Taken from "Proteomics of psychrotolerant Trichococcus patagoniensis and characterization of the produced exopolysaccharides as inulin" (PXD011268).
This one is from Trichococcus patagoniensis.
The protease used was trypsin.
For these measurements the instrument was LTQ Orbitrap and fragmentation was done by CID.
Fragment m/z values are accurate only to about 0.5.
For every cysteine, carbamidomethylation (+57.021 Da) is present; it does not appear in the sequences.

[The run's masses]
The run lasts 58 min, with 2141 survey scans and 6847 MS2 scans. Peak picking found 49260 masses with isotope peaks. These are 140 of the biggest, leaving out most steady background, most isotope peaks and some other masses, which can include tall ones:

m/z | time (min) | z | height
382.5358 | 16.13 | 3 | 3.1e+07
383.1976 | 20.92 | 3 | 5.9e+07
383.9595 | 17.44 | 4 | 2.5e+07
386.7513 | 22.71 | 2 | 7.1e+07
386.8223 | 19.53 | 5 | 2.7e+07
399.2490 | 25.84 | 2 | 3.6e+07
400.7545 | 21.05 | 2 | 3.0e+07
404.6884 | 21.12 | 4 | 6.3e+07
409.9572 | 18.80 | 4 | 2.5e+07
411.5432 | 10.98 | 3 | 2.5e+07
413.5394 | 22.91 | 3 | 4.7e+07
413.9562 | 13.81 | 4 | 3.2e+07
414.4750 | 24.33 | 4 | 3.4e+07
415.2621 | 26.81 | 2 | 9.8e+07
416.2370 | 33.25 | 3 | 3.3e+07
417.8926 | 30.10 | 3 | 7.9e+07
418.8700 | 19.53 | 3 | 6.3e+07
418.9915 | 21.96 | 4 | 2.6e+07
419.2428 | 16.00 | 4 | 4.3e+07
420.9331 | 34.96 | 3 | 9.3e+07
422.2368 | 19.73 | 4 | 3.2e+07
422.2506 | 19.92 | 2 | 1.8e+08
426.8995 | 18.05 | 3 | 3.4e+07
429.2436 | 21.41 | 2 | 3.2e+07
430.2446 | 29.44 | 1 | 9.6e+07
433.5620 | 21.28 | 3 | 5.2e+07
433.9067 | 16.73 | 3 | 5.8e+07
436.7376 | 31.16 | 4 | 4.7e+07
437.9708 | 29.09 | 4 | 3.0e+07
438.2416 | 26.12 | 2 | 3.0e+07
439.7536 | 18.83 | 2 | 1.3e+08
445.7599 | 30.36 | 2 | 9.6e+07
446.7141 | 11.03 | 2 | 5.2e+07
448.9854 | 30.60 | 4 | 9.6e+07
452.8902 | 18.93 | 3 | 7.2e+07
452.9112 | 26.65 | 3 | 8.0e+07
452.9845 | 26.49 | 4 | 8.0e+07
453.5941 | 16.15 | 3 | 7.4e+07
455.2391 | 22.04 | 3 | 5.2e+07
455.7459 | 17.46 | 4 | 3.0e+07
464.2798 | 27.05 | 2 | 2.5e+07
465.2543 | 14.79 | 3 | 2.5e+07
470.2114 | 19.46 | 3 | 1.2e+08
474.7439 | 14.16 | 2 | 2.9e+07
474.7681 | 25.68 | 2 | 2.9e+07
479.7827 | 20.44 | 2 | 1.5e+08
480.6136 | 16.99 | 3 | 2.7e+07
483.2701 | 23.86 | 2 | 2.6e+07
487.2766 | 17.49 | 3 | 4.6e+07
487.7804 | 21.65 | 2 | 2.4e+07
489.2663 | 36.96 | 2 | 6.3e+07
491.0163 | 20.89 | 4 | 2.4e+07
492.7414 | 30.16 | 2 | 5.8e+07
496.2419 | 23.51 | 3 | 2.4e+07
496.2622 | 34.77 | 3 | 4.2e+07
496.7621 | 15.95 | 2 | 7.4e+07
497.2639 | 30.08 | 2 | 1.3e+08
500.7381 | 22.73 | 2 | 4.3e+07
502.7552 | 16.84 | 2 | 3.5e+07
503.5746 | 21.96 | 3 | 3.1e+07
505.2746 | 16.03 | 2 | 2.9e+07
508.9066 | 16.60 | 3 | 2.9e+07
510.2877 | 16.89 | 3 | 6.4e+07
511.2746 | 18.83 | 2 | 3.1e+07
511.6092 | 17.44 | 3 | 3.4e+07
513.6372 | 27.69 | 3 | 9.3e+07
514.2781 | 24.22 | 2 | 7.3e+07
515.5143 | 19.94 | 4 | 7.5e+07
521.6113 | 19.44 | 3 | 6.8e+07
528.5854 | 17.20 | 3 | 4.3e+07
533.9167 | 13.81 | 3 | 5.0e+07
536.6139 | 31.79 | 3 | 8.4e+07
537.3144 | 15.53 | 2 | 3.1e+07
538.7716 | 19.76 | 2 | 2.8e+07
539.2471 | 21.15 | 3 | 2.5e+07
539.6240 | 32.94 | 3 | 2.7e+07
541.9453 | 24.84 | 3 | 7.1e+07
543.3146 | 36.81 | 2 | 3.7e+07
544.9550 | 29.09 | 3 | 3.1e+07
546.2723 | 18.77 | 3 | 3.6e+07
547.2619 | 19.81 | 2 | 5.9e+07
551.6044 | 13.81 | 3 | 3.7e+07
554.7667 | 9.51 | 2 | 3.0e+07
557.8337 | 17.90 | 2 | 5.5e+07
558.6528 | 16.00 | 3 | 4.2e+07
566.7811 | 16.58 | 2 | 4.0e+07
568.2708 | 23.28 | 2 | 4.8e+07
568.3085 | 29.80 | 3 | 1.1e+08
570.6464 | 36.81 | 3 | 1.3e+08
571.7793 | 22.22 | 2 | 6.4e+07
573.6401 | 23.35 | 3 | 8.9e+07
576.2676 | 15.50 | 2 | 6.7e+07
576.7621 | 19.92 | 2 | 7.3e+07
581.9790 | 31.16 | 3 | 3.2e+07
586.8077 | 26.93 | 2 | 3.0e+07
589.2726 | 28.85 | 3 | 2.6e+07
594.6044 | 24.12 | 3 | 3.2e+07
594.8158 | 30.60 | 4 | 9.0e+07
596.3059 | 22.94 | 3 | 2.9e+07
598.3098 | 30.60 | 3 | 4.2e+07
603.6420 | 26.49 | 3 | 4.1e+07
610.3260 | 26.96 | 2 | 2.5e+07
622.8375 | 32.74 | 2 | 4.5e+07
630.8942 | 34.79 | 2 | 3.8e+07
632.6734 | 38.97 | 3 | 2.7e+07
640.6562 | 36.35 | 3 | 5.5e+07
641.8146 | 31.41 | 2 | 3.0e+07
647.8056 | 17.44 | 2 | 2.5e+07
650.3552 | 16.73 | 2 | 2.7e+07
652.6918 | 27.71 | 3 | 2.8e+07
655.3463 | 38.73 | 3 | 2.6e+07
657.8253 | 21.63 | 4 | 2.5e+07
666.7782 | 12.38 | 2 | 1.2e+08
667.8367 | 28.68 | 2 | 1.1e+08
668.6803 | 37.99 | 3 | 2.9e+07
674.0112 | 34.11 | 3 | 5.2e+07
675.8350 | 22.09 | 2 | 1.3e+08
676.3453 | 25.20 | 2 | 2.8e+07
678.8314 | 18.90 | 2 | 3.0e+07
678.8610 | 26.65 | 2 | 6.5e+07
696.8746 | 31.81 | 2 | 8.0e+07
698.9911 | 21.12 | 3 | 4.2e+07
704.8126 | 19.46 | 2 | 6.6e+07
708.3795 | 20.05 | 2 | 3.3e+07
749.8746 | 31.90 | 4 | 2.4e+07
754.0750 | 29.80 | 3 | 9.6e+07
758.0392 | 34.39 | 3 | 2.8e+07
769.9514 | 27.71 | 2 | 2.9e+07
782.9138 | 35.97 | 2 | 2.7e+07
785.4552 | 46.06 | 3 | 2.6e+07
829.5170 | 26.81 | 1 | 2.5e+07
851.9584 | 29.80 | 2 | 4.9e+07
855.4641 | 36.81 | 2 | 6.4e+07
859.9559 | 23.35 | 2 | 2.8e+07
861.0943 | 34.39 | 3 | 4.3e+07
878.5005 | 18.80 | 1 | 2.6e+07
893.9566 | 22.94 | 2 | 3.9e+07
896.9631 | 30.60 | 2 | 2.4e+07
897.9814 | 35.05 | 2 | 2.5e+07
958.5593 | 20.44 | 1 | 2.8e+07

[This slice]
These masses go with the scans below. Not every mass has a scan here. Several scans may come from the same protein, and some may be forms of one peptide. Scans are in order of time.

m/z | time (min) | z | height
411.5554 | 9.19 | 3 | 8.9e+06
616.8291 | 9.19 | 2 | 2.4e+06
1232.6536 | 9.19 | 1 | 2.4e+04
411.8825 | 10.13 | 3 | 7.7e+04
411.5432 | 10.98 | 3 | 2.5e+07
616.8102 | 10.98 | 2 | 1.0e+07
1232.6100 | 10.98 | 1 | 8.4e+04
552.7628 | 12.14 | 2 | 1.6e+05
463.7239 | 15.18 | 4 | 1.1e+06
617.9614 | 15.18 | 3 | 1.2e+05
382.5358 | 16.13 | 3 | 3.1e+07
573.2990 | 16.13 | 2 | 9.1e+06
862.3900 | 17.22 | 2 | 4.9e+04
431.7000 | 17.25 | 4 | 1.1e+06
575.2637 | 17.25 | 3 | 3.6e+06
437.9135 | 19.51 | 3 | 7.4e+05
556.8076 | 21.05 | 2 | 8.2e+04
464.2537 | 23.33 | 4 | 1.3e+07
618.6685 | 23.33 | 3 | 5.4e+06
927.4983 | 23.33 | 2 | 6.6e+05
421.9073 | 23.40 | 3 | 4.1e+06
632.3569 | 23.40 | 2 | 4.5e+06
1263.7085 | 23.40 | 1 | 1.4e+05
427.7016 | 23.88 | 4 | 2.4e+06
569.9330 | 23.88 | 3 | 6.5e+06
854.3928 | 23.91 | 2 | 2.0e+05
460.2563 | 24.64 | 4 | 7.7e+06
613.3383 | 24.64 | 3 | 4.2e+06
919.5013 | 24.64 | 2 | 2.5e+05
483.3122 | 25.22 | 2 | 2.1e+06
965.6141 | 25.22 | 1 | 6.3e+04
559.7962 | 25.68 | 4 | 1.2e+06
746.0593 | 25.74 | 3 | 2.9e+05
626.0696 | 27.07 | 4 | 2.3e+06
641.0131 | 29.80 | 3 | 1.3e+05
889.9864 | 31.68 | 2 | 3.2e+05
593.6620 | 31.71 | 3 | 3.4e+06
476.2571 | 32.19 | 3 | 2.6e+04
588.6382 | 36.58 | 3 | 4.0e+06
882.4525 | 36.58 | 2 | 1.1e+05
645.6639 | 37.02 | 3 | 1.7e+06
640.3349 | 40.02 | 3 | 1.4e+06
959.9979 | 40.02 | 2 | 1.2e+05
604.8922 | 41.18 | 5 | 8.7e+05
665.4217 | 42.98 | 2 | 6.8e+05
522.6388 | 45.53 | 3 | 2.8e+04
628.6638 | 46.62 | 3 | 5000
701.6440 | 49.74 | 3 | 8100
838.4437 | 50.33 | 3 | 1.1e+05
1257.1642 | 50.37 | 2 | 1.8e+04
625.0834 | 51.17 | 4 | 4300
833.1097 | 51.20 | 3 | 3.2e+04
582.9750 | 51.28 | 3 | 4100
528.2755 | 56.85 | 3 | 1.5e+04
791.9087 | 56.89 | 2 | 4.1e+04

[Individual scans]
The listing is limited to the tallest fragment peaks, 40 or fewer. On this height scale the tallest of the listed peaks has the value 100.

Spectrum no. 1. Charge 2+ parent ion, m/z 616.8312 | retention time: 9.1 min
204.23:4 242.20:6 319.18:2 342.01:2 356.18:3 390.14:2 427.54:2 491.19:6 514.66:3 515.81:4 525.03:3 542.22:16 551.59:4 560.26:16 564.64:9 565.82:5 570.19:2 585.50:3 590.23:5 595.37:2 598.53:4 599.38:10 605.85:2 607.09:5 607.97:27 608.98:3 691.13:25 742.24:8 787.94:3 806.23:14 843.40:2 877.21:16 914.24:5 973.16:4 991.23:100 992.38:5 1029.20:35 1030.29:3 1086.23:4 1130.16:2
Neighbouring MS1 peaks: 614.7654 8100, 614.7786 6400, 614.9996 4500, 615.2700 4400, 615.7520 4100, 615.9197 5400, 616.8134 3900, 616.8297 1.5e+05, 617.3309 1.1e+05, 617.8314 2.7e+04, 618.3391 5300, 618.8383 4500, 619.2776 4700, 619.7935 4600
Sequence: LKNADTVTADGK
Conf.: 99%
Peak assignments: 242.20 [b(2)], 319.18 [y(3)], 356.18 [b(3)], 390.14 [y(4)], 491.19 [y(5)], 525.03 [b(5)-NH3], 542.22 [b(5)], 560.26 [y(11)^2], 590.23 [y(6)], 607.97 [p-H2O^2], 691.13 [y(7)], 742.24 [b(7)], 806.23 [y(8)], 843.40 [b(8)], 877.21 [y(9)], 914.24 [b(9)], 973.16 [y(10)-H2O], 991.23 [y(10)], 992.38 [y(10)+i], 1029.20 [b(10)], 1030.29 [b(10)+i], 1086.23 [b(11)]

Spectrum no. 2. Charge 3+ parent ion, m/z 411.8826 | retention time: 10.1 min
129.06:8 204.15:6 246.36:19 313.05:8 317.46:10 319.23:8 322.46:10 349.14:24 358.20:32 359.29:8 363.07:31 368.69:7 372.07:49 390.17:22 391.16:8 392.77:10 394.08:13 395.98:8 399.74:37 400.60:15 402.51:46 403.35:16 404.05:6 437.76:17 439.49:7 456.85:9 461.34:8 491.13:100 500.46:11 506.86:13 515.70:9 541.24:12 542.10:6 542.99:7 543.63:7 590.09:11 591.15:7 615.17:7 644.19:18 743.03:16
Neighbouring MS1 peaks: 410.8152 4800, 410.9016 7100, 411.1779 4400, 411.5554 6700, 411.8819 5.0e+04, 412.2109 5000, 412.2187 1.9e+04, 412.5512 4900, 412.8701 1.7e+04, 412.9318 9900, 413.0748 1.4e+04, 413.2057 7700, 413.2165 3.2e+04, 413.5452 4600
Compared with scan 1, this peptide measures about 0.98 Da heavier. Recurring here: that scan's y(3), y(4), y(5) and y(6).
Sequence: LKN(deam)ADTVTADGK
Conf.: 90%
Peak assignments: 129.06 [y(1)-H2O], 204.15 [y(2)], 246.36 [y(5)^2], 319.23 [y(3)], 322.46 [b(6)^2], 363.07 [b(7)-H2O^2], 372.07 [b(7)^2], 390.17 [y(4)], 404.05 [y(8)^2], 439.49 [y(9)^2], 491.13 [y(5)], 506.86 [b(10)-H2O^2], 515.70 [b(10)^2], 542.99 [b(5)], 590.09 [y(6)], 644.19 [b(6)]

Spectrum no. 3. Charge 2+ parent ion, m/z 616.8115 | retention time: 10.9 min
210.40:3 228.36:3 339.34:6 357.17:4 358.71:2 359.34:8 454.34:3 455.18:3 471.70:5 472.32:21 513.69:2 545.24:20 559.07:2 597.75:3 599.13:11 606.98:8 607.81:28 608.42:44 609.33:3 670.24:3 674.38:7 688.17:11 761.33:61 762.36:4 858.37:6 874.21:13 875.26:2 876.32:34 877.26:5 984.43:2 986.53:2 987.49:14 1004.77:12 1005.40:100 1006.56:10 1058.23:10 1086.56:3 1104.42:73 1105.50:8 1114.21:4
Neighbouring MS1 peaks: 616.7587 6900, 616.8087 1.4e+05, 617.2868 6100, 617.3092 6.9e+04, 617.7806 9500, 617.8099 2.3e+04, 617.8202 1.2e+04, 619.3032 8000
Sequence: KVEDSEGEIAR
Conf.: 99%
Peak assignments: 339.34 [b(3)-H2O], 357.17 [b(3)], 359.34 [y(3)], 454.34 [b(4)-H2O], 455.18 [b(4)-NH3], 472.32 [b(4)], 545.24 [y(5)], 559.07 [b(5)], 607.81 [p-H2O^2], 670.24 [b(6)-H2O], 674.38 [y(6)], 688.17 [b(6)], 761.33 [y(7)], 762.36 [y(7)+i], 858.37 [y(8)-H2O], 874.21 [b(8)], 875.26 [b(8)+i], 876.32 [y(8)], 877.26 [y(8)+i], 987.49 [b(9)], 1005.40 [y(9)], 1006.56 [y(9)+i], 1058.23 [b(10)], 1086.56 [y(10)-H2O], 1104.42 [y(10)], 1105.50 [y(10)+i]

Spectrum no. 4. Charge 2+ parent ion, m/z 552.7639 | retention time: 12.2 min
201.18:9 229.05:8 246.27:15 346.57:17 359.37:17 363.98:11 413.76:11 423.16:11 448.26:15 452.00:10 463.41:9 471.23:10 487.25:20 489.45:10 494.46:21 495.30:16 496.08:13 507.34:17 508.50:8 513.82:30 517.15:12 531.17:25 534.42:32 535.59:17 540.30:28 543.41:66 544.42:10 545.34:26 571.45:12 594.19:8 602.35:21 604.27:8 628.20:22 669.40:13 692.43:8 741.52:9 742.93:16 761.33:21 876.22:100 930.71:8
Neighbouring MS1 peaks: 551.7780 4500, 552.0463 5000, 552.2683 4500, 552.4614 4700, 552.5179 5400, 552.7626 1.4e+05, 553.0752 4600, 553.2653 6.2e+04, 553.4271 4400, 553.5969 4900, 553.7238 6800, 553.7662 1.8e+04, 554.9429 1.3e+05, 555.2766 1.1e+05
Against scan 3, this peptide measures about 128.10 Da lighter. The peaks in common include that scan's y(3), y(5), y(7) and y(8).
Sequence: VEDSEGEIAR
Conf.: 99%
Peak assignments: 201.18 [a(2)], 246.27 [y(2)], 359.37 [y(3)], 471.23 [y(4)-NH3], 543.41 [p-H2O^2], 545.34 [y(5)], 761.33 [y(7)], 876.22 [y(8)], 930.71 [b(9)]

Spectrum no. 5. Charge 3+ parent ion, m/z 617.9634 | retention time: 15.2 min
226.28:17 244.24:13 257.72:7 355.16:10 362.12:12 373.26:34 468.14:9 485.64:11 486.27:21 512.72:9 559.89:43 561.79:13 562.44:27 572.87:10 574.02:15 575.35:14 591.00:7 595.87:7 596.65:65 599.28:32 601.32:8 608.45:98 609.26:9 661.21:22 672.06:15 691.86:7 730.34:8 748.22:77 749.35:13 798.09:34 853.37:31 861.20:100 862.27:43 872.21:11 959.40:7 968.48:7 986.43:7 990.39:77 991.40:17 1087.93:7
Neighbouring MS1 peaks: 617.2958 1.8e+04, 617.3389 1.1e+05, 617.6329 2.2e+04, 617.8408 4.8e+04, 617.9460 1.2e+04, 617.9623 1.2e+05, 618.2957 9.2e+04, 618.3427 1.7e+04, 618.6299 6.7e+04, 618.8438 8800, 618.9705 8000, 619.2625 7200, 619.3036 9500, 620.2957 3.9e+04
Sequence: KKAEEFSSM(ox)QAEWHK
Conf.: 90%
Peak assignments: 575.35 [y(14)^3], 599.28 [y(4)], 691.86 [b(12)^2], 798.09 [y(6) or y(13)^2], 853.37 [b(14)^2]

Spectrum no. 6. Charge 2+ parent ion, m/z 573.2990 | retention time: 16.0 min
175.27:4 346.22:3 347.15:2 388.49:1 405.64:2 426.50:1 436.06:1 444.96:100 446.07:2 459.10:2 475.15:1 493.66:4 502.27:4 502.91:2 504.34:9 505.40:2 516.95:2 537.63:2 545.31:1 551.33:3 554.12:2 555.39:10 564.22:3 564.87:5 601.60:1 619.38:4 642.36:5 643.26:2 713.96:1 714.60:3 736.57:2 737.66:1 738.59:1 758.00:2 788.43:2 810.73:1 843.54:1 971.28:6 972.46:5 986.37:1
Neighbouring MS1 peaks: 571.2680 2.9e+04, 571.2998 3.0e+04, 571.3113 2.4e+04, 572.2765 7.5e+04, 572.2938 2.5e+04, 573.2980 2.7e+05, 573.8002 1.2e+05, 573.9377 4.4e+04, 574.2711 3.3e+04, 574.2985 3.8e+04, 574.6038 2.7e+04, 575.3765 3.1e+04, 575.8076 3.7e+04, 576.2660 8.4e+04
Sequence: AADIRDVTER
Conf.: 99%
Peak assignments: 175.27 [y(1)], 444.96 [y(7)^2], 502.27 [y(8)^2], 504.34 [y(4)], 505.40 [y(4)+i], 619.38 [y(5)], 642.36 [b(6)], 643.26 [b(6)+i]

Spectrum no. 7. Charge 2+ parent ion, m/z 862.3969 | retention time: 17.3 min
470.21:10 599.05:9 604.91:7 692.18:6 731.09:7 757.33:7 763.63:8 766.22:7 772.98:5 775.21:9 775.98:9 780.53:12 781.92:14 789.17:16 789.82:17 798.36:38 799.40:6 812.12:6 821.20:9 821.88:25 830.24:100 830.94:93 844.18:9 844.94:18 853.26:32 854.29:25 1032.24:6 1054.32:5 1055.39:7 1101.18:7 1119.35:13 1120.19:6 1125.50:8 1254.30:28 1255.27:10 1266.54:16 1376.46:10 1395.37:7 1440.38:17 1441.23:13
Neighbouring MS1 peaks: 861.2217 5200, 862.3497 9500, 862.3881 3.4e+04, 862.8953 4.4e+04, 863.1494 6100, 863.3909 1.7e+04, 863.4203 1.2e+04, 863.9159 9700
Sequence: KAEEFSSM(ox)QAEWHK
Conf.: 99%
Peak assignments: 470.21 [y(3)], 599.05 [y(4)], 692.18 [b(6)], 789.17 [b(13)^2 or y(13)-H2O^2], 798.36 [y(6)], 799.40 [y(6)+i], 853.26 [p-H2O^2], 1032.24 [y(8)], 1054.32 [b(9)], 1119.35 [y(9)], 1120.19 [y(9)+i], 1125.50 [b(10)], 1254.30 [b(11)], 1255.27 [b(11)+i], 1266.54 [y(10)], 1395.37 [y(11)], 1440.38 [b(12)], 1441.23 [b(12)+i]

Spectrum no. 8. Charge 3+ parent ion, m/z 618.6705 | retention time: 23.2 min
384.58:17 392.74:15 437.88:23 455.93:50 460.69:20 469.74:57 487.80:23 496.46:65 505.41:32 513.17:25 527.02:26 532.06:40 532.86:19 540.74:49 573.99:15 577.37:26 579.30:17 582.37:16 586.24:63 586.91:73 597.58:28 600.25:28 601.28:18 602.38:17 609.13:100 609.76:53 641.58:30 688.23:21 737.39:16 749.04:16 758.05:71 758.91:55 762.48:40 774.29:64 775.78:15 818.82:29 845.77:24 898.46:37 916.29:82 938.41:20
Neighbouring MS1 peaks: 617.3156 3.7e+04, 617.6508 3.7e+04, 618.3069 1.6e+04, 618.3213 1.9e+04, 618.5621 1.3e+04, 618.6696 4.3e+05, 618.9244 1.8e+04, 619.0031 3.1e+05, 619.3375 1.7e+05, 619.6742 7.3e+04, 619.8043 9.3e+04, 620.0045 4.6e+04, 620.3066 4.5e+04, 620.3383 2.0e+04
Sequence: M(ox)KNHLQGIAASDGIAIAK
Conf.: 90%
Peak assignments: 384.58 [b(6)^2], 469.74 [b(8)^2], 505.41 [b(9)^2], 527.02 [b(4)], 540.74 [b(10)^2], 641.58 [b(12)^2], 762.48 [b(15)^2], 774.29 [y(8)], 818.82 [b(16)^2], 916.29 [y(10)], 938.41 [b(8)]

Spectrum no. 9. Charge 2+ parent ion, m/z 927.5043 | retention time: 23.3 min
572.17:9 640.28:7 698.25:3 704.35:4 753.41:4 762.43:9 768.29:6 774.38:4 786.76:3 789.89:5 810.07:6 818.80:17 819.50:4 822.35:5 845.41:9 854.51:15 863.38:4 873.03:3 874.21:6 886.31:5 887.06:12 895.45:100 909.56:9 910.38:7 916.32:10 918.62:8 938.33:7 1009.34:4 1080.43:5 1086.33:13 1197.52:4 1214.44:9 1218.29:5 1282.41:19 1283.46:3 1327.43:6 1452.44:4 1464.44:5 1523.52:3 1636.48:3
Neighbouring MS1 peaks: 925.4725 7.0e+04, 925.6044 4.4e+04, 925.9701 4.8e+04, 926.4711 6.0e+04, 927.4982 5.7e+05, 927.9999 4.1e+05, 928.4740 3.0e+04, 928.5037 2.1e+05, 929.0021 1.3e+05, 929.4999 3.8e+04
The same neutral mass as scan 8, at another charge and at about the same time. The peaks in common include that scan's b(8), b(15)^2, b(16)^2, y(8) and y(10).
Sequence: M(ox)KNHLQGIAASDGIAIAK
Conf.: 99%
Peak assignments: 572.17 [y(6)], 640.28 [b(5)], 762.43 [b(15)^2], 768.29 [b(6)], 774.38 [y(8)], 789.89 [y(16)^2], 818.80 [b(16)^2], 845.41 [y(9)], 916.32 [y(10)], 938.33 [b(8)], 1009.34 [b(9)], 1080.43 [b(10)], 1086.33 [y(12)], 1197.52 [y(13)-NH3], 1214.44 [y(13)], 1282.41 [b(12)], 1283.46 [b(12)+i], 1327.43 [y(14)], 1452.44 [b(14)], 1464.44 [y(15)], 1523.52 [b(15)], 1636.48 [b(16)]

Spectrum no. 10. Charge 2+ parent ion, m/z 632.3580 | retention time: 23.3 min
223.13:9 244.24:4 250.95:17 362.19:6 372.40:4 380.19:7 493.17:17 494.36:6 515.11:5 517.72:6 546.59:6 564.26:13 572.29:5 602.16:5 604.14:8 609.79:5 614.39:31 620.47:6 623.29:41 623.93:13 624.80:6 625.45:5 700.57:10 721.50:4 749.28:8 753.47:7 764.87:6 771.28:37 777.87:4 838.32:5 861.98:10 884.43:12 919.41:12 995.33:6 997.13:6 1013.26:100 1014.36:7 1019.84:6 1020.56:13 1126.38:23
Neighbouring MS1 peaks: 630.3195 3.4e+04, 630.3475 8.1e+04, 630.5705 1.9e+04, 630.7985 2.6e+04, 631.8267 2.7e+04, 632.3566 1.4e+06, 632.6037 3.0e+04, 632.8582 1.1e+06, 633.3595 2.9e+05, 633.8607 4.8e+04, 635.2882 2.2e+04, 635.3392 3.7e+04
Sequence: HIELAANIGTPK
Conf.: 99%
Peak assignments: 223.13 [a(2)], 244.24 [y(2)], 250.95 [b(2)], 362.19 [b(3)-H2O], 380.19 [b(3)], 493.17 [b(4)], 494.36 [b(4)+i], 515.11 [y(5)], 564.26 [b(5)], 623.29 [p-H2O^2], 700.57 [y(7)], 749.28 [b(7)], 753.47 [y(8)-H2O], 771.28 [y(8)], 884.43 [y(9)], 919.41 [b(9)], 995.33 [y(10)-H2O], 1013.26 [y(10)], 1014.36 [y(10)+i], 1020.56 [b(10)], 1126.38 [y(11)]

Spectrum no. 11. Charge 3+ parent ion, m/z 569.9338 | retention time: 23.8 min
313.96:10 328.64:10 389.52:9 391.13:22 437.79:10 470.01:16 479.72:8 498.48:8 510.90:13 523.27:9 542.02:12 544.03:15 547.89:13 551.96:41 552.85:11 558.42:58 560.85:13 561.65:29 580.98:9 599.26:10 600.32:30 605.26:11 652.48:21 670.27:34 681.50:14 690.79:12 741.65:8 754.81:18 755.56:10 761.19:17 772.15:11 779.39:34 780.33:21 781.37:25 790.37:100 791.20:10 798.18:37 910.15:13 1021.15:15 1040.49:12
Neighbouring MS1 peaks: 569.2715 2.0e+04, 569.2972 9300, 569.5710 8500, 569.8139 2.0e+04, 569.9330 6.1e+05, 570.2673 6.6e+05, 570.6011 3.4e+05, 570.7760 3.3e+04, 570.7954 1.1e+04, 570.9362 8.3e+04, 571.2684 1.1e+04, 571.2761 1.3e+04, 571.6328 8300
Compared with scan 7, the neutral mass is about 16.00 Da lighter. Shared peaks include that scan's y(3), y(4) and y(6).
Sequence: KAEEFSSMQAEWHK
Conf.: 99%
Peak assignments: 470.01 [y(3)], 551.96 [y(9)^2], 599.26 [y(4)], 605.26 [b(5)], 670.27 [y(5)], 754.81 [y(12)^2], 761.19 [b(7)-H2O], 772.15 [b(13)-H2O^2], 779.39 [b(7)], 780.33 [b(7)+i], 781.37 [b(13)^2 or y(13)-H2O^2], 790.37 [y(13)^2], 798.18 [y(6)], 910.15 [b(8)]

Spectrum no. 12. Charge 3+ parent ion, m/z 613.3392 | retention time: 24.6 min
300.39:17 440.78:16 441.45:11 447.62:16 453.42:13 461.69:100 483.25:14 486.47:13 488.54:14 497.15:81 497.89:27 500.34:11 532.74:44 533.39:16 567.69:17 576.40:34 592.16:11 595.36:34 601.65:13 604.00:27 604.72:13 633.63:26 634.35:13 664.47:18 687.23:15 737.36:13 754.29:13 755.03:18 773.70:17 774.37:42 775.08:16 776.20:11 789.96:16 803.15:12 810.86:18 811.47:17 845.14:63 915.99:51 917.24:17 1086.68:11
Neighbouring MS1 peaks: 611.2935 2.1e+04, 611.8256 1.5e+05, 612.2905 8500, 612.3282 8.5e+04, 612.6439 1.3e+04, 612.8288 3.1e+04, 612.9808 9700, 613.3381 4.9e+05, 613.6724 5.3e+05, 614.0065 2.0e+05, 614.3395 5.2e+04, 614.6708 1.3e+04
Against scan 8, the neutral mass is about 15.99 Da lighter. Recurring here: scan 8's y(8). Shifted by that mass, divided by the ion's charge: scan 8's b(8)^2 to 461.69, b(10)^2 to 532.74, b(12)^2 to 633.63, b(15)^2 to 754.29, b(16)^2 to 810.86.
Sequence: MKNHLQGIAASDGIAIAK
Conf.: 99%
Peak assignments: 461.69 [b(8)^2], 497.15 [b(9)^2 or y(5)-H2O], 532.74 [b(10)^2], 576.40 [b(11)^2], 633.63 [b(12)^2], 664.47 [y(14)^2], 687.23 [y(7)], 754.29 [b(15)^2], 774.37 [y(8)], 789.96 [y(16)^2], 810.86 [b(16)^2], 845.14 [y(9) or y(17)-H2O^2], 1086.68 [y(12)]

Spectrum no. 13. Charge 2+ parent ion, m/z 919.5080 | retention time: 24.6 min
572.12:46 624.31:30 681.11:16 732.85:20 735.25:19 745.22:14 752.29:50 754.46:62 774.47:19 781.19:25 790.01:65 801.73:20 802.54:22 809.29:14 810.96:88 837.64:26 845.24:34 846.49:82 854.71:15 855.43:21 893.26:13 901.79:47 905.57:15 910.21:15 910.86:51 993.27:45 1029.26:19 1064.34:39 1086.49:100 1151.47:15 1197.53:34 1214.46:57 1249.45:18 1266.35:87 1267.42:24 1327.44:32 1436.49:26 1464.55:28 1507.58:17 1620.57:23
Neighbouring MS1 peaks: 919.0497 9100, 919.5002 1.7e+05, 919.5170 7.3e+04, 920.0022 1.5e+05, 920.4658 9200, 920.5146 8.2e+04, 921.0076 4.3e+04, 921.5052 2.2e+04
Same neutral mass as scan 12, in a different charge state and at about the same time. Shared peaks include that scan's b(15)^2, b(16)^2, y(12) and y(16)^2.
Sequence: MKNHLQGIAASDGIAIAK
Conf.: 99%
Peak assignments: 572.12 [y(6)], 732.85 [y(15)^2], 735.25 [b(6)-NH3], 752.29 [b(6)], 754.46 [b(15)^2], 781.19 [a(7)], 790.01 [y(16)^2], 809.29 [b(7)], 810.96 [b(16)^2], 845.24 [y(9)], 846.49 [b(17)^2], 910.21 [p-H2O^2], 993.27 [b(9)], 1029.26 [y(11)], 1064.34 [b(10)], 1086.49 [y(12)], 1151.47 [b(11)], 1214.46 [y(13)], 1249.45 [b(12)-NH3], 1266.35 [b(12)], 1267.42 [b(12)+i], 1327.44 [y(14)], 1436.49 [b(14)], 1464.55 [y(15)], 1507.58 [b(15)], 1620.57 [b(16)]

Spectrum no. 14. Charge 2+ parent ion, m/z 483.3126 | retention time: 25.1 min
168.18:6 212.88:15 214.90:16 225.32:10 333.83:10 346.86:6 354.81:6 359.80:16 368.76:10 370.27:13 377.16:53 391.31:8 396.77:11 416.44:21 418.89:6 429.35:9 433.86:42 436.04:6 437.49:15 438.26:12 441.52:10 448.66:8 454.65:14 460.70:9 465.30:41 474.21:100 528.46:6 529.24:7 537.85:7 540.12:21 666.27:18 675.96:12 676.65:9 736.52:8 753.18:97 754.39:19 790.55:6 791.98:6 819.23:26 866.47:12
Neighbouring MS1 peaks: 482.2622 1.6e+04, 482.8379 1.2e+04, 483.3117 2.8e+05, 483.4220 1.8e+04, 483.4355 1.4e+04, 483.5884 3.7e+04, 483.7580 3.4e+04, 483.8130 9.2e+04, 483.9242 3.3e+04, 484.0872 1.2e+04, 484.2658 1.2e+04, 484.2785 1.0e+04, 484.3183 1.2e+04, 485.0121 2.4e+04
Sequence: VLSHLLGVK
Conf.: 99%
Peak assignments: 212.88 [b(2)], 333.83 [y(6)^2], 377.16 [y(7)^2], 433.86 [y(8)^2], 474.21 [p-H2O^2], 529.24 [y(5)], 666.27 [y(6)], 753.18 [y(7)], 819.23 [b(8)], 866.47 [y(8)]

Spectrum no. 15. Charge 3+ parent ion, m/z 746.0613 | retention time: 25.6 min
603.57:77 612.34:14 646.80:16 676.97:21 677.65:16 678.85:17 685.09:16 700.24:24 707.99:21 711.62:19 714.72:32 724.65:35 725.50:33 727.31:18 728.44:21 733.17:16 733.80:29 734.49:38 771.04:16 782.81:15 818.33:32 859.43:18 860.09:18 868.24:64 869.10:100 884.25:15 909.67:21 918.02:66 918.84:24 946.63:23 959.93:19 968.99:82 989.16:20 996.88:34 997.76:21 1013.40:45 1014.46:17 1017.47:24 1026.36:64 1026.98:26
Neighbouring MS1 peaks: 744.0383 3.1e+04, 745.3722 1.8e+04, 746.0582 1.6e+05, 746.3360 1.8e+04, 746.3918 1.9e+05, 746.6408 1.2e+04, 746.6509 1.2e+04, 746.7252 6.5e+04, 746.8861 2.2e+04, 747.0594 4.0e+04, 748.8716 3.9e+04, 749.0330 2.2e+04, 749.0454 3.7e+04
Sequence: NADTVTADGKHIELAANIGTPK
Conf.: 99%
Peak assignments: 676.97 [b(13)^2], 700.24 [y(7)], 782.81 [y(15)^2], 818.33 [y(16)^2], 868.24 [y(17)^2], 918.02 [y(18)^2 or b(18)^2], 946.63 [b(19)^2], 968.99 [y(19)^2], 996.88 [b(20)^2], 1013.40 [y(10)], 1014.46 [y(10)+i], 1026.36 [y(20)^2]

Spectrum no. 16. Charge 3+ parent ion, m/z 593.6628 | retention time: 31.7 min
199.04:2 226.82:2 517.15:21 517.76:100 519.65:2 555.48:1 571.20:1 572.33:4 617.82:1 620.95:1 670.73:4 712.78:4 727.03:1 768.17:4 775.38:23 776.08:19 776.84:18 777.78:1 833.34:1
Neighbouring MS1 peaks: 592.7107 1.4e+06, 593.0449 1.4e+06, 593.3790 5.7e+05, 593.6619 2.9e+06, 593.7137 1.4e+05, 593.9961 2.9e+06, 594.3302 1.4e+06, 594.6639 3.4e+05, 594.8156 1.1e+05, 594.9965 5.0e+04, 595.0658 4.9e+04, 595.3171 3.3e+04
Sequence: LLQSFETAKSEVSAIR
Conf.: 90%
Peak assignments: 572.33 [b(5)-NH3], 712.78 [y(13)^2], 768.17 [y(14)-H2O^2]

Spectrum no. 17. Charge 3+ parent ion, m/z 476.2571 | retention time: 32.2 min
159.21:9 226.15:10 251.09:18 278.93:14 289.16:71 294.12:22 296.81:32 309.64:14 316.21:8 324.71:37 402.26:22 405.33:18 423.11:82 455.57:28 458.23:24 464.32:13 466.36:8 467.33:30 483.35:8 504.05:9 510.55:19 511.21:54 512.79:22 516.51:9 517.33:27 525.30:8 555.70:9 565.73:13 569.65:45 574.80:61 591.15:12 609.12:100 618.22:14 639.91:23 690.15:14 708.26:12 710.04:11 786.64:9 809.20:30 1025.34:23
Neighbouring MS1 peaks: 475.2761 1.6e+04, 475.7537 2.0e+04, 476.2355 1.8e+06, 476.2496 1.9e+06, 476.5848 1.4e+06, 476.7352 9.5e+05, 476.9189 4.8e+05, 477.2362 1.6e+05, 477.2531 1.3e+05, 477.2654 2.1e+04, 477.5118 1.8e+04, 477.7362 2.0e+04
Sequence: DYVKGFVTDIGGR
Conf.: 90%
Peak assignments: 251.09 [a(2)], 278.93 [b(2)], 289.16 [y(3)], 309.64 [y(6)^2], 402.26 [y(4)], 405.33 [b(7)^2], 455.57 [b(8)^2], 517.33 [y(5)], 525.30 [y(10)^2], 565.73 [y(11)-H2O^2], 569.65 [b(10)^2], 574.80 [y(11)^2], 618.22 [y(6)], 809.20 [b(7)], 1025.34 [b(9)]

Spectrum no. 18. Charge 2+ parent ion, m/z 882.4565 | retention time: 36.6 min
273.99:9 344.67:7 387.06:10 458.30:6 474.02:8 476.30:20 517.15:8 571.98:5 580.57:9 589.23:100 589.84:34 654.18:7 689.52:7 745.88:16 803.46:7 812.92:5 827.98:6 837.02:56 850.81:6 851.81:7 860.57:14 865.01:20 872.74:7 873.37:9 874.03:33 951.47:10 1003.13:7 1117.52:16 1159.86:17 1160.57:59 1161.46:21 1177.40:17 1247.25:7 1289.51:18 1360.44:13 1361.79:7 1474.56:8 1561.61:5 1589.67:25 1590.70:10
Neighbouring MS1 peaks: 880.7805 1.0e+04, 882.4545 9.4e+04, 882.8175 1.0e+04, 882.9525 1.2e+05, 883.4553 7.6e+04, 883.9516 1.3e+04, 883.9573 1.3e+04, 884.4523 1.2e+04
Sequence: ICLAEPEMFRTQLR
Conf.: 99%
Peak assignments: 273.99 [b(2)], 387.06 [b(3)], 458.30 [b(4)], 476.30 [y(7)^2], 517.15 [y(4)], 589.23 [y(9)^2], 654.18 [y(10)^2], 689.52 [y(11)^2], 745.88 [y(12)^2], 803.46 [y(6)-NH3], 873.37 [p-H2O^2], 951.47 [y(7)], 1177.40 [y(9)], 1289.51 [y(10)-NH3], 1561.61 [a(13)], 1589.67 [b(13)], 1590.70 [b(13)+i]

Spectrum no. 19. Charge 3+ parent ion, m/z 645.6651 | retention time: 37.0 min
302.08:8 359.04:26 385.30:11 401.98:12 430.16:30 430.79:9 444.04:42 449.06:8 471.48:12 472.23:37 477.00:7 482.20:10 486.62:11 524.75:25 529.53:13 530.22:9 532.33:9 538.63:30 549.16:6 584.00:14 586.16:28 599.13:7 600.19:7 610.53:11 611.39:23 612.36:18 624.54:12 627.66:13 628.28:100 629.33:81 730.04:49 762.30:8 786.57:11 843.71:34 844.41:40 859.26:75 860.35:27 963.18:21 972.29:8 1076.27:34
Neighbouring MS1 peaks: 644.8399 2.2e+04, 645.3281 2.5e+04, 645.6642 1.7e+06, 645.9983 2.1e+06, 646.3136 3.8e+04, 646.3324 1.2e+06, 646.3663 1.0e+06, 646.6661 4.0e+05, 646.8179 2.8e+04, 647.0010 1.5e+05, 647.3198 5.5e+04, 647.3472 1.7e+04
Sequence: TM(ox)DIGGDKELPYLELPK
Conf.: 99%
Peak assignments: 430.16 [y(7)^2], 477.00 [b(4)], 482.20 [b(9)^2], 486.62 [y(8)^2], 524.75 [y(14)^3], 529.53 [b(10)-H2O^2], 538.63 [b(10)^2], 599.13 [y(5)], 730.04 [y(13)^2], 762.30 [y(6)], 786.57 [y(14)^2], 844.41 [y(15)^2], 859.26 [y(7)], 860.35 [y(7)+i], 963.18 [b(9)], 972.29 [y(8)], 1076.27 [b(10)]

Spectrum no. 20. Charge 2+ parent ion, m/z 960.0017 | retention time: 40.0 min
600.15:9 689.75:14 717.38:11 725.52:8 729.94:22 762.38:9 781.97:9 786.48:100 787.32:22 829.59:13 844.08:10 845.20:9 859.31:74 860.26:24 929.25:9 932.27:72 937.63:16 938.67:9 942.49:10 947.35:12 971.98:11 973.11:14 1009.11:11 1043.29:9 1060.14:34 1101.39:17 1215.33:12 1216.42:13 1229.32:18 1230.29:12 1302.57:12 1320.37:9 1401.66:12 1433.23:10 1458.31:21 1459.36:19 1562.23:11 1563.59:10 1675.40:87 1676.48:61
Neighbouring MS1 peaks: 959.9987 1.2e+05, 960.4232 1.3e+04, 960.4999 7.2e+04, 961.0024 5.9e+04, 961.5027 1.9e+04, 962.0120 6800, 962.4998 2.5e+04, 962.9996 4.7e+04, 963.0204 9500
Against scan 19, this peptide measures about 15.98 Da lighter. The peaks in common include that scan's y(6), y(7), y(13)^2, y(14)^2 and y(15)^2. Shifted by that mass: scan 19's b(9) to 947.35, b(10) to 1060.14.
Sequence: TMDIGGDKELPYLELPK
Conf.: 99%
Peak assignments: 717.38 [b(13)^2], 729.94 [y(13)^2], 762.38 [y(6)], 786.48 [y(14)^2], 844.08 [y(15)^2], 859.31 [y(7)], 860.26 [y(7)+i], 929.25 [b(9)-H2O], 947.35 [b(9)], 1043.29 [b(10)-NH3], 1060.14 [b(10)], 1101.39 [y(9)], 1229.32 [y(10)], 1230.29 [y(10)+i], 1320.37 [b(12)], 1401.66 [y(12)], 1433.23 [b(13)], 1458.31 [y(13)], 1459.36 [y(13)+i], 1675.40 [b(15)], 1676.48 [b(15)+i]

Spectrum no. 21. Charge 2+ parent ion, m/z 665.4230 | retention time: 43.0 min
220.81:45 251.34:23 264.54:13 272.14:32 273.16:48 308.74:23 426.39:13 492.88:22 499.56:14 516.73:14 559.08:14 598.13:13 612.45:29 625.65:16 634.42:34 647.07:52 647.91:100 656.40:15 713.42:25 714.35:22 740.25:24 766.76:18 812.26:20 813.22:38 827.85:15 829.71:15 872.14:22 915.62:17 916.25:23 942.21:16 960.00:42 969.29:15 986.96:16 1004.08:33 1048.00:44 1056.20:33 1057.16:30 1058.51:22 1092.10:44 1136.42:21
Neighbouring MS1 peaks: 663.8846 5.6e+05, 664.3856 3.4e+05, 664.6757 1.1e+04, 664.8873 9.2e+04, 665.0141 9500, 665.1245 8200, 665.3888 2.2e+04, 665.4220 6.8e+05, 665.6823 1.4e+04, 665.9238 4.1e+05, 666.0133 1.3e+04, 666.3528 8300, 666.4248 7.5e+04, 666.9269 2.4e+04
Sequence: unknown

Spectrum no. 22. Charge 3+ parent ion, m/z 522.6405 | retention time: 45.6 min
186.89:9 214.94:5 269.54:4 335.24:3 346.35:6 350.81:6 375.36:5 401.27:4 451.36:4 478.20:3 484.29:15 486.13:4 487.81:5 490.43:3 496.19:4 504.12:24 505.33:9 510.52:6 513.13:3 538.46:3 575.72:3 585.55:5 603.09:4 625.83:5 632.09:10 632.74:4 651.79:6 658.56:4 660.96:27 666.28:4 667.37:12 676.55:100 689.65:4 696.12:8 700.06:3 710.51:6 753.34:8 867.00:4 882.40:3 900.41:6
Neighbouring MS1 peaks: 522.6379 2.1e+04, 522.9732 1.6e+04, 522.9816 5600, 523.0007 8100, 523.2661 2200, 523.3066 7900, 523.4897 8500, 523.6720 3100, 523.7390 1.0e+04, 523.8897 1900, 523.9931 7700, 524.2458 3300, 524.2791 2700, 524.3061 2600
Sequence: DVTERVLSHLLGVK
Conf.: 99%
Peak assignments: 186.89 [a(2)], 214.94 [b(2)], 484.29 [y(13)^3], 575.72 [b(10)^2], 625.83 [y(11)^2], 632.09 [b(11)^2], 660.96 [b(12)^2], 666.28 [y(6)], 667.37 [y(12)-H2O^2], 676.55 [y(12)^2], 710.51 [b(13)^2], 753.34 [y(7)], 882.40 [b(8)-H2O], 900.41 [b(8)]

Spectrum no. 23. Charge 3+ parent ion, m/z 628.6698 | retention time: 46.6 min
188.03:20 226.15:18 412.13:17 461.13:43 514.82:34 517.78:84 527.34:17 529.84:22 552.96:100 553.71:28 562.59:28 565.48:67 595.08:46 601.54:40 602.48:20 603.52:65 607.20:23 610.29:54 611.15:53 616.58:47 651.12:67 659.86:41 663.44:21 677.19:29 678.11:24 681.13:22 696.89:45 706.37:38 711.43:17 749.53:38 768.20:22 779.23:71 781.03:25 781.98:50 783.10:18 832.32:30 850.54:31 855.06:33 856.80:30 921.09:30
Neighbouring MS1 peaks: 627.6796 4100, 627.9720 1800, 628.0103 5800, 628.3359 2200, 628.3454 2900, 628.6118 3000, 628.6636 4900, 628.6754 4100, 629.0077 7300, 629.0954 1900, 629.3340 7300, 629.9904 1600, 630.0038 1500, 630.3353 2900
Sequence: LRIM(ox)FPM(ox)IATLNEFR
Conf.: 99%
Peak assignments: 226.15 [y(3)^2], 461.13 [b(7)^2], 517.78 [b(8)^2], 552.96 [b(9)^2], 677.19 [b(5)], 779.23 [y(6)], 781.98 [b(13)^2], 850.54 [y(7)]

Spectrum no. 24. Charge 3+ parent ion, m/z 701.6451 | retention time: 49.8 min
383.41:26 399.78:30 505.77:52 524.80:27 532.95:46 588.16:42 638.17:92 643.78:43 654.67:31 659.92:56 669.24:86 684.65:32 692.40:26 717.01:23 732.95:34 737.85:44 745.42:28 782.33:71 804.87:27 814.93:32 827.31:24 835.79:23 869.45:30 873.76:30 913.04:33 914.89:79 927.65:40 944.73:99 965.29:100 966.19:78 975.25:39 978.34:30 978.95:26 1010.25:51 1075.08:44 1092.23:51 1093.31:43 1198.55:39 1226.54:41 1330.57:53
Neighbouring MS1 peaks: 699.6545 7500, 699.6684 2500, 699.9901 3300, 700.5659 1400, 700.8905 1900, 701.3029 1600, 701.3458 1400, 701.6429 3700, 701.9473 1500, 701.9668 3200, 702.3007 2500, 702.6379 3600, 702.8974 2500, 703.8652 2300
Sequence: unidentified

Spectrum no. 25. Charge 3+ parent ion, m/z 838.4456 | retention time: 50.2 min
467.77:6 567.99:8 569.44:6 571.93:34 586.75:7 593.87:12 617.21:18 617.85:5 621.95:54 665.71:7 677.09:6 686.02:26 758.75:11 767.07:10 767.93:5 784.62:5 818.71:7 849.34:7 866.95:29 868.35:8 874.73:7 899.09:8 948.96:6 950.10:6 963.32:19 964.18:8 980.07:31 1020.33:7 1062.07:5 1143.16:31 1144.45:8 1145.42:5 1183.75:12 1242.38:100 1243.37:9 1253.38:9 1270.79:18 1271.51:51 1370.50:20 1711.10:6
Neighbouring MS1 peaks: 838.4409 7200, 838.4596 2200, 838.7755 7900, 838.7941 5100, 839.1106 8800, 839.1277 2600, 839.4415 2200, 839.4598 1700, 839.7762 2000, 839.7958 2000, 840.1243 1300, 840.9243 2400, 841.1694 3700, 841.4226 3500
Sequence: M(ox)NQQVSYLYQPYNPAILTLIK
Conf.: 90%
Peak assignments: 571.93 [b(9)^2], 617.21 [b(5)], 621.95 [y(11)^2], 686.02 [b(6)-H2O or y(12)^2], 758.75 [y(13)-NH3^2 or y(13)-H2O^2], 767.07 [y(13)^2], 866.95 [b(7)], 868.35 [y(8)], 948.96 [y(16)^2], 980.07 [b(8)], 1020.33 [b(17)^2], 1143.16 [b(9)], 1183.75 [b(20)^2 or y(20)^2], 1242.38 [y(11)], 1243.37 [y(11)+i], 1253.38 [b(10)-H2O], 1271.51 [b(10)], 1370.50 [y(12)]

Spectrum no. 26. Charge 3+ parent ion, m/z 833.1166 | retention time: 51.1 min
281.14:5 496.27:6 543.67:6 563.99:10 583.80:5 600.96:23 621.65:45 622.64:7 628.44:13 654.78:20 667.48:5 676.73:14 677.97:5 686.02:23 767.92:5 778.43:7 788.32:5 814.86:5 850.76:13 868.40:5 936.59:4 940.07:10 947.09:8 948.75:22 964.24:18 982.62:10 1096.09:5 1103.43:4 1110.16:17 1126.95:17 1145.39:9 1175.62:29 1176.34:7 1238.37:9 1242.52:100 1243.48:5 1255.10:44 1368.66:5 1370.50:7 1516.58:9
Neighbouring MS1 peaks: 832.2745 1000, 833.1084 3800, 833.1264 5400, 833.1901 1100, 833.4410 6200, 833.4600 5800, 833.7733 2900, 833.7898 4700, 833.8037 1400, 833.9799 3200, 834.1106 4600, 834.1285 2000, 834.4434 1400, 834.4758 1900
Against scan 25, this peptide measures about 15.99 Da lighter. The peaks in common include scan 25's y(8), y(11), y(11)^2, y(12) and y(16)^2. Moved by the same mass: scan 25's b(5) to 600.96, b(8) to 964.24.
Sequence: MNQQVSYLYQPYNPAILTLIK
Conf.: 90%
Peak assignments: 563.99 [b(9)^2 or y(10)-H2O^2], 600.96 [b(5)], 621.65 [y(11)^2], 628.44 [b(10)^2], 667.48 [b(11)-H2O^2], 676.73 [b(11)^2 or y(12)-H2O^2], 686.02 [y(12)^2], 868.40 [y(8)], 940.07 [y(16)-H2O^2 or y(16)-NH3^2], 948.75 [y(16)^2], 964.24 [b(8)], 1110.16 [b(9)-NH3 or b(19)-H2O^2], 1126.95 [y(19)^2], 1145.39 [y(10)], 1175.62 [b(20)^2], 1242.52 [y(11)], 1243.48 [y(11)+i], 1370.50 [y(12)], 1516.58 [y(13)-NH3]

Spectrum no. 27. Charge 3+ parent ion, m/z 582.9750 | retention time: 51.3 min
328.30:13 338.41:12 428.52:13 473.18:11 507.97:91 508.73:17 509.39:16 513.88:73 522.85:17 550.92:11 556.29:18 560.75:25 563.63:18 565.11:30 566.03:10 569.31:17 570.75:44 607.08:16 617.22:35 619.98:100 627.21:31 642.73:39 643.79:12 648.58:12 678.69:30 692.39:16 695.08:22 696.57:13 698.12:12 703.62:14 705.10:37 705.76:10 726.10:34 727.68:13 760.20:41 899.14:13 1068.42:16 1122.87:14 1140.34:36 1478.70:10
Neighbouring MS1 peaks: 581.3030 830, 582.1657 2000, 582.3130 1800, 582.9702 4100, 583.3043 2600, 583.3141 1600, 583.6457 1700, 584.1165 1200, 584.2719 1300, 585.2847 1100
Sequence: DLEGVIANGAEAVGLYR
Conf.: 99%
Peak assignments: 507.97 [y(4)], 513.88 [b(5)], 560.75 [y(11)^2], 570.75 [b(12)^2], 607.08 [y(5)], 617.22 [y(12)^2], 619.98 [b(13)^2], 627.21 [b(6)], 648.58 [b(14)^2], 695.08 [y(14)^2], 698.12 [b(7)], 705.10 [b(15)^2], 760.20 [y(15)^2], 1140.34 [b(12)]

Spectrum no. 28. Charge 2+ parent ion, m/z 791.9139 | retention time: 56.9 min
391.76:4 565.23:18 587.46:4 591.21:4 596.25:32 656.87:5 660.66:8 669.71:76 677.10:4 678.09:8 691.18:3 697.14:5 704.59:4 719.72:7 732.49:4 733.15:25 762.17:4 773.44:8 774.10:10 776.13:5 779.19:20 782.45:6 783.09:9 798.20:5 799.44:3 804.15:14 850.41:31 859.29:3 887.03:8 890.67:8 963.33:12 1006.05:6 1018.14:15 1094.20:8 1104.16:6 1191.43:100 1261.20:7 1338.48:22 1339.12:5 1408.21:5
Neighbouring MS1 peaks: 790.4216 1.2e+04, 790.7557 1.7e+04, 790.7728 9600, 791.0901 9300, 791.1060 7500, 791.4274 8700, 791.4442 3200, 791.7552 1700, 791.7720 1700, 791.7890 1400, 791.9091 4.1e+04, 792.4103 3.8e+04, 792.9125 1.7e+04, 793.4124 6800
Sequence: IMFPMIATLNEFR
Conf.: 99%
Peak assignments: 565.23 [y(4)], 596.25 [y(10)^2], 660.66 [y(11)-H2O^2], 669.71 [y(11)^2], 678.09 [y(5)], 733.15 [b(6)], 762.17 [y(6)-NH3], 776.13 [a(7)], 779.19 [y(6)], 804.15 [b(7)], 850.41 [y(7)], 963.33 [y(8)], 1018.14 [b(9)], 1094.20 [y(9)], 1191.43 [y(10)], 1338.48 [y(11)]

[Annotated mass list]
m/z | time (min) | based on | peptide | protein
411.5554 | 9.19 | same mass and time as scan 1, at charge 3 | LKNADTVTADGK | Phosphoenolpyruvate-protein phosphotransferase (A0A2T5IR09)
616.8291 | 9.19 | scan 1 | LKNADTVTADGK | Phosphoenolpyruvate-protein phosphotransferase (A0A2T5IR09)
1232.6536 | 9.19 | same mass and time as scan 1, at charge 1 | LKNADTVTADGK | Phosphoenolpyruvate-protein phosphotransferase (A0A2T5IR09)
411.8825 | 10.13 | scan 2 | LKN(deam)ADTVTADGK | Phosphoenolpyruvate-protein phosphotransferase (A0A2T5IR09)
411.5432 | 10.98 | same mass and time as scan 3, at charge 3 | KVEDSEGEIAR | Phosphoenolpyruvate-protein phosphotransferase (A0A2T5IR09)
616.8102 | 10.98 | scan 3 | KVEDSEGEIAR | Phosphoenolpyruvate-protein phosphotransferase (A0A2T5IR09)
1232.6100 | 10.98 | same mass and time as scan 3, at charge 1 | KVEDSEGEIAR | Phosphoenolpyruvate-protein phosphotransferase (A0A2T5IR09)
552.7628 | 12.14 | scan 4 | VEDSEGEIAR | Phosphoenolpyruvate-protein phosphotransferase (A0A2T5IR09)
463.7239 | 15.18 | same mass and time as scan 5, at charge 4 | KKAEEFSSM(ox)QAEWHK | Phosphoenolpyruvate-protein phosphotransferase (A0A2T5IR09)
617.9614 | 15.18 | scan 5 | KKAEEFSSM(ox)QAEWHK | Phosphoenolpyruvate-protein phosphotransferase (A0A2T5IR09)
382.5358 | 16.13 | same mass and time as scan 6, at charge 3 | AADIRDVTER | Phosphoenolpyruvate-protein phosphotransferase (A0A2T5IR09)
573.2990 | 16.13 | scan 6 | AADIRDVTER | Phosphoenolpyruvate-protein phosphotransferase (A0A2T5IR09)
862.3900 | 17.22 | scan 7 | KAEEFSSM(ox)QAEWHK | Phosphoenolpyruvate-protein phosphotransferase (A0A2T5IR09)
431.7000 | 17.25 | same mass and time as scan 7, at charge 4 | KAEEFSSM(ox)QAEWHK | Phosphoenolpyruvate-protein phosphotransferase (A0A2T5IR09)
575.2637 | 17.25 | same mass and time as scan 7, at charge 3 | KAEEFSSM(ox)QAEWHK | Phosphoenolpyruvate-protein phosphotransferase (A0A2T5IR09)
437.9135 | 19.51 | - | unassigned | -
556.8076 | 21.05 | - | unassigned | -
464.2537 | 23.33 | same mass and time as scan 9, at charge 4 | M(ox)KNHLQGIAASDGIAIAK | Phosphoenolpyruvate-protein phosphotransferase (A0A2T5IR09)
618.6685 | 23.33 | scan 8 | M(ox)KNHLQGIAASDGIAIAK | Phosphoenolpyruvate-protein phosphotransferase (A0A2T5IR09)
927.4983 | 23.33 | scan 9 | M(ox)KNHLQGIAASDGIAIAK | Phosphoenolpyruvate-protein phosphotransferase (A0A2T5IR09)
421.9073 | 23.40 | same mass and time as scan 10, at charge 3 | HIELAANIGTPK | Phosphoenolpyruvate-protein phosphotransferase (A0A2T5IR09)
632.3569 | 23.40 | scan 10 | HIELAANIGTPK | Phosphoenolpyruvate-protein phosphotransferase (A0A2T5IR09)
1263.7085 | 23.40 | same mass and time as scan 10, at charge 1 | HIELAANIGTPK | Phosphoenolpyruvate-protein phosphotransferase (A0A2T5IR09)
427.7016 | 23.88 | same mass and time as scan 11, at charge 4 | KAEEFSSMQAEWHK | Phosphoenolpyruvate-protein phosphotransferase (A0A2T5IR09)
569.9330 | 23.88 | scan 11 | KAEEFSSMQAEWHK | Phosphoenolpyruvate-protein phosphotransferase (A0A2T5IR09)
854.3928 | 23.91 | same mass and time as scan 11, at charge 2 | KAEEFSSMQAEWHK | Phosphoenolpyruvate-protein phosphotransferase (A0A2T5IR09)
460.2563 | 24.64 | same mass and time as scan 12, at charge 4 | MKNHLQGIAASDGIAIAK | Phosphoenolpyruvate-protein phosphotransferase (A0A2T5IR09)
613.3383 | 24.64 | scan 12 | MKNHLQGIAASDGIAIAK | Phosphoenolpyruvate-protein phosphotransferase (A0A2T5IR09)
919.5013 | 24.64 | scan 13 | MKNHLQGIAASDGIAIAK | Phosphoenolpyruvate-protein phosphotransferase (A0A2T5IR09)
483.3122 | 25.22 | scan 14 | VLSHLLGVK | Phosphoenolpyruvate-protein phosphotransferase (A0A2T5IR09)
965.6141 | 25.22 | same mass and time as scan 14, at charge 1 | VLSHLLGVK | Phosphoenolpyruvate-protein phosphotransferase (A0A2T5IR09)
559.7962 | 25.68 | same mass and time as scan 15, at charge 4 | NADTVTADGKHIELAANIGTPK | Phosphoenolpyruvate-protein phosphotransferase (A0A2T5IR09)
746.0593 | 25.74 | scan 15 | NADTVTADGKHIELAANIGTPK | Phosphoenolpyruvate-protein phosphotransferase (A0A2T5IR09)
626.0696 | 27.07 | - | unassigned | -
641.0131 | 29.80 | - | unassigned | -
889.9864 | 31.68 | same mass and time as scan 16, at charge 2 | LLQSFETAKSEVSAIR | Phosphoenolpyruvate-protein phosphotransferase (A0A2T5IR09)
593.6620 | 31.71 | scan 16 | LLQSFETAKSEVSAIR | Phosphoenolpyruvate-protein phosphotransferase (A0A2T5IR09)
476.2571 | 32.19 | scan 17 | DYVKGFVTDIGGR | Phosphoenolpyruvate-protein phosphotransferase (A0A2T5IR09)
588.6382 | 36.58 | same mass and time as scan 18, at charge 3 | ICLAEPEMFRTQLR | Phosphoenolpyruvate-protein phosphotransferase (A0A2T5IR09)
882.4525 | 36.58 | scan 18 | ICLAEPEMFRTQLR | Phosphoenolpyruvate-protein phosphotransferase (A0A2T5IR09)
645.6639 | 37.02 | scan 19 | TM(ox)DIGGDKELPYLELPK | Phosphoenolpyruvate-protein phosphotransferase (A0A2T5IR09)
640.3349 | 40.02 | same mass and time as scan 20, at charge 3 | TMDIGGDKELPYLELPK | Phosphoenolpyruvate-protein phosphotransferase (A0A2T5IR09)
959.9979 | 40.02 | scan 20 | TMDIGGDKELPYLELPK | Phosphoenolpyruvate-protein phosphotransferase (A0A2T5IR09)
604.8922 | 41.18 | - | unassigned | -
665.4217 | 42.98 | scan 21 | unassigned | -
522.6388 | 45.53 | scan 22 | DVTERVLSHLLGVK | Phosphoenolpyruvate-protein phosphotransferase (A0A2T5IR09)
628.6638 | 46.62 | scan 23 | LRIM(ox)FPM(ox)IATLNEFR | Phosphoenolpyruvate-protein phosphotransferase (A0A2T5IR09)
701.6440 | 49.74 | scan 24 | unassigned | -
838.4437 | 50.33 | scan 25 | M(ox)NQQVSYLYQPYNPAILTLIK | Phosphoenolpyruvate-protein phosphotransferase (A0A2T5IR09)
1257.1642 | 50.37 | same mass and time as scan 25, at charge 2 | M(ox)NQQVSYLYQPYNPAILTLIK | Phosphoenolpyruvate-protein phosphotransferase (A0A2T5IR09)
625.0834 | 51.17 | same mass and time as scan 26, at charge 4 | MNQQVSYLYQPYNPAILTLIK | Phosphoenolpyruvate-protein phosphotransferase (A0A2T5IR09)
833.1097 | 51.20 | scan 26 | MNQQVSYLYQPYNPAILTLIK | Phosphoenolpyruvate-protein phosphotransferase (A0A2T5IR09)
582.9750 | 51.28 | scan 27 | DLEGVIANGAEAVGLYR | Phosphoenolpyruvate-protein phosphotransferase (A0A2T5IR09)
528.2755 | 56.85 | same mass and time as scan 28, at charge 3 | IMFPMIATLNEFR | Phosphoenolpyruvate-protein phosphotransferase (A0A2T5IR09)
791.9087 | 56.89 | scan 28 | IMFPMIATLNEFR | Phosphoenolpyruvate-protein phosphotransferase (A0A2T5IR09)

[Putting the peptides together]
- Scans 1, 2, 3, 4, 5, 6, 7, 8, 9, 10, 11, 12, 13, 14, 15, 16, 17, 18, 19, 20, 22, 23, 25, 26, 27 and 28: 19 peptides of Phosphoenolpyruvate-protein phosphotransferase (C8U37_10192, A0A2T5IR09). These scans cover residues 1-18, 33-59, 129-147, 176-188, 243-298, 335-351, 364-377, 388-402 and 468-488 of its 577 residues.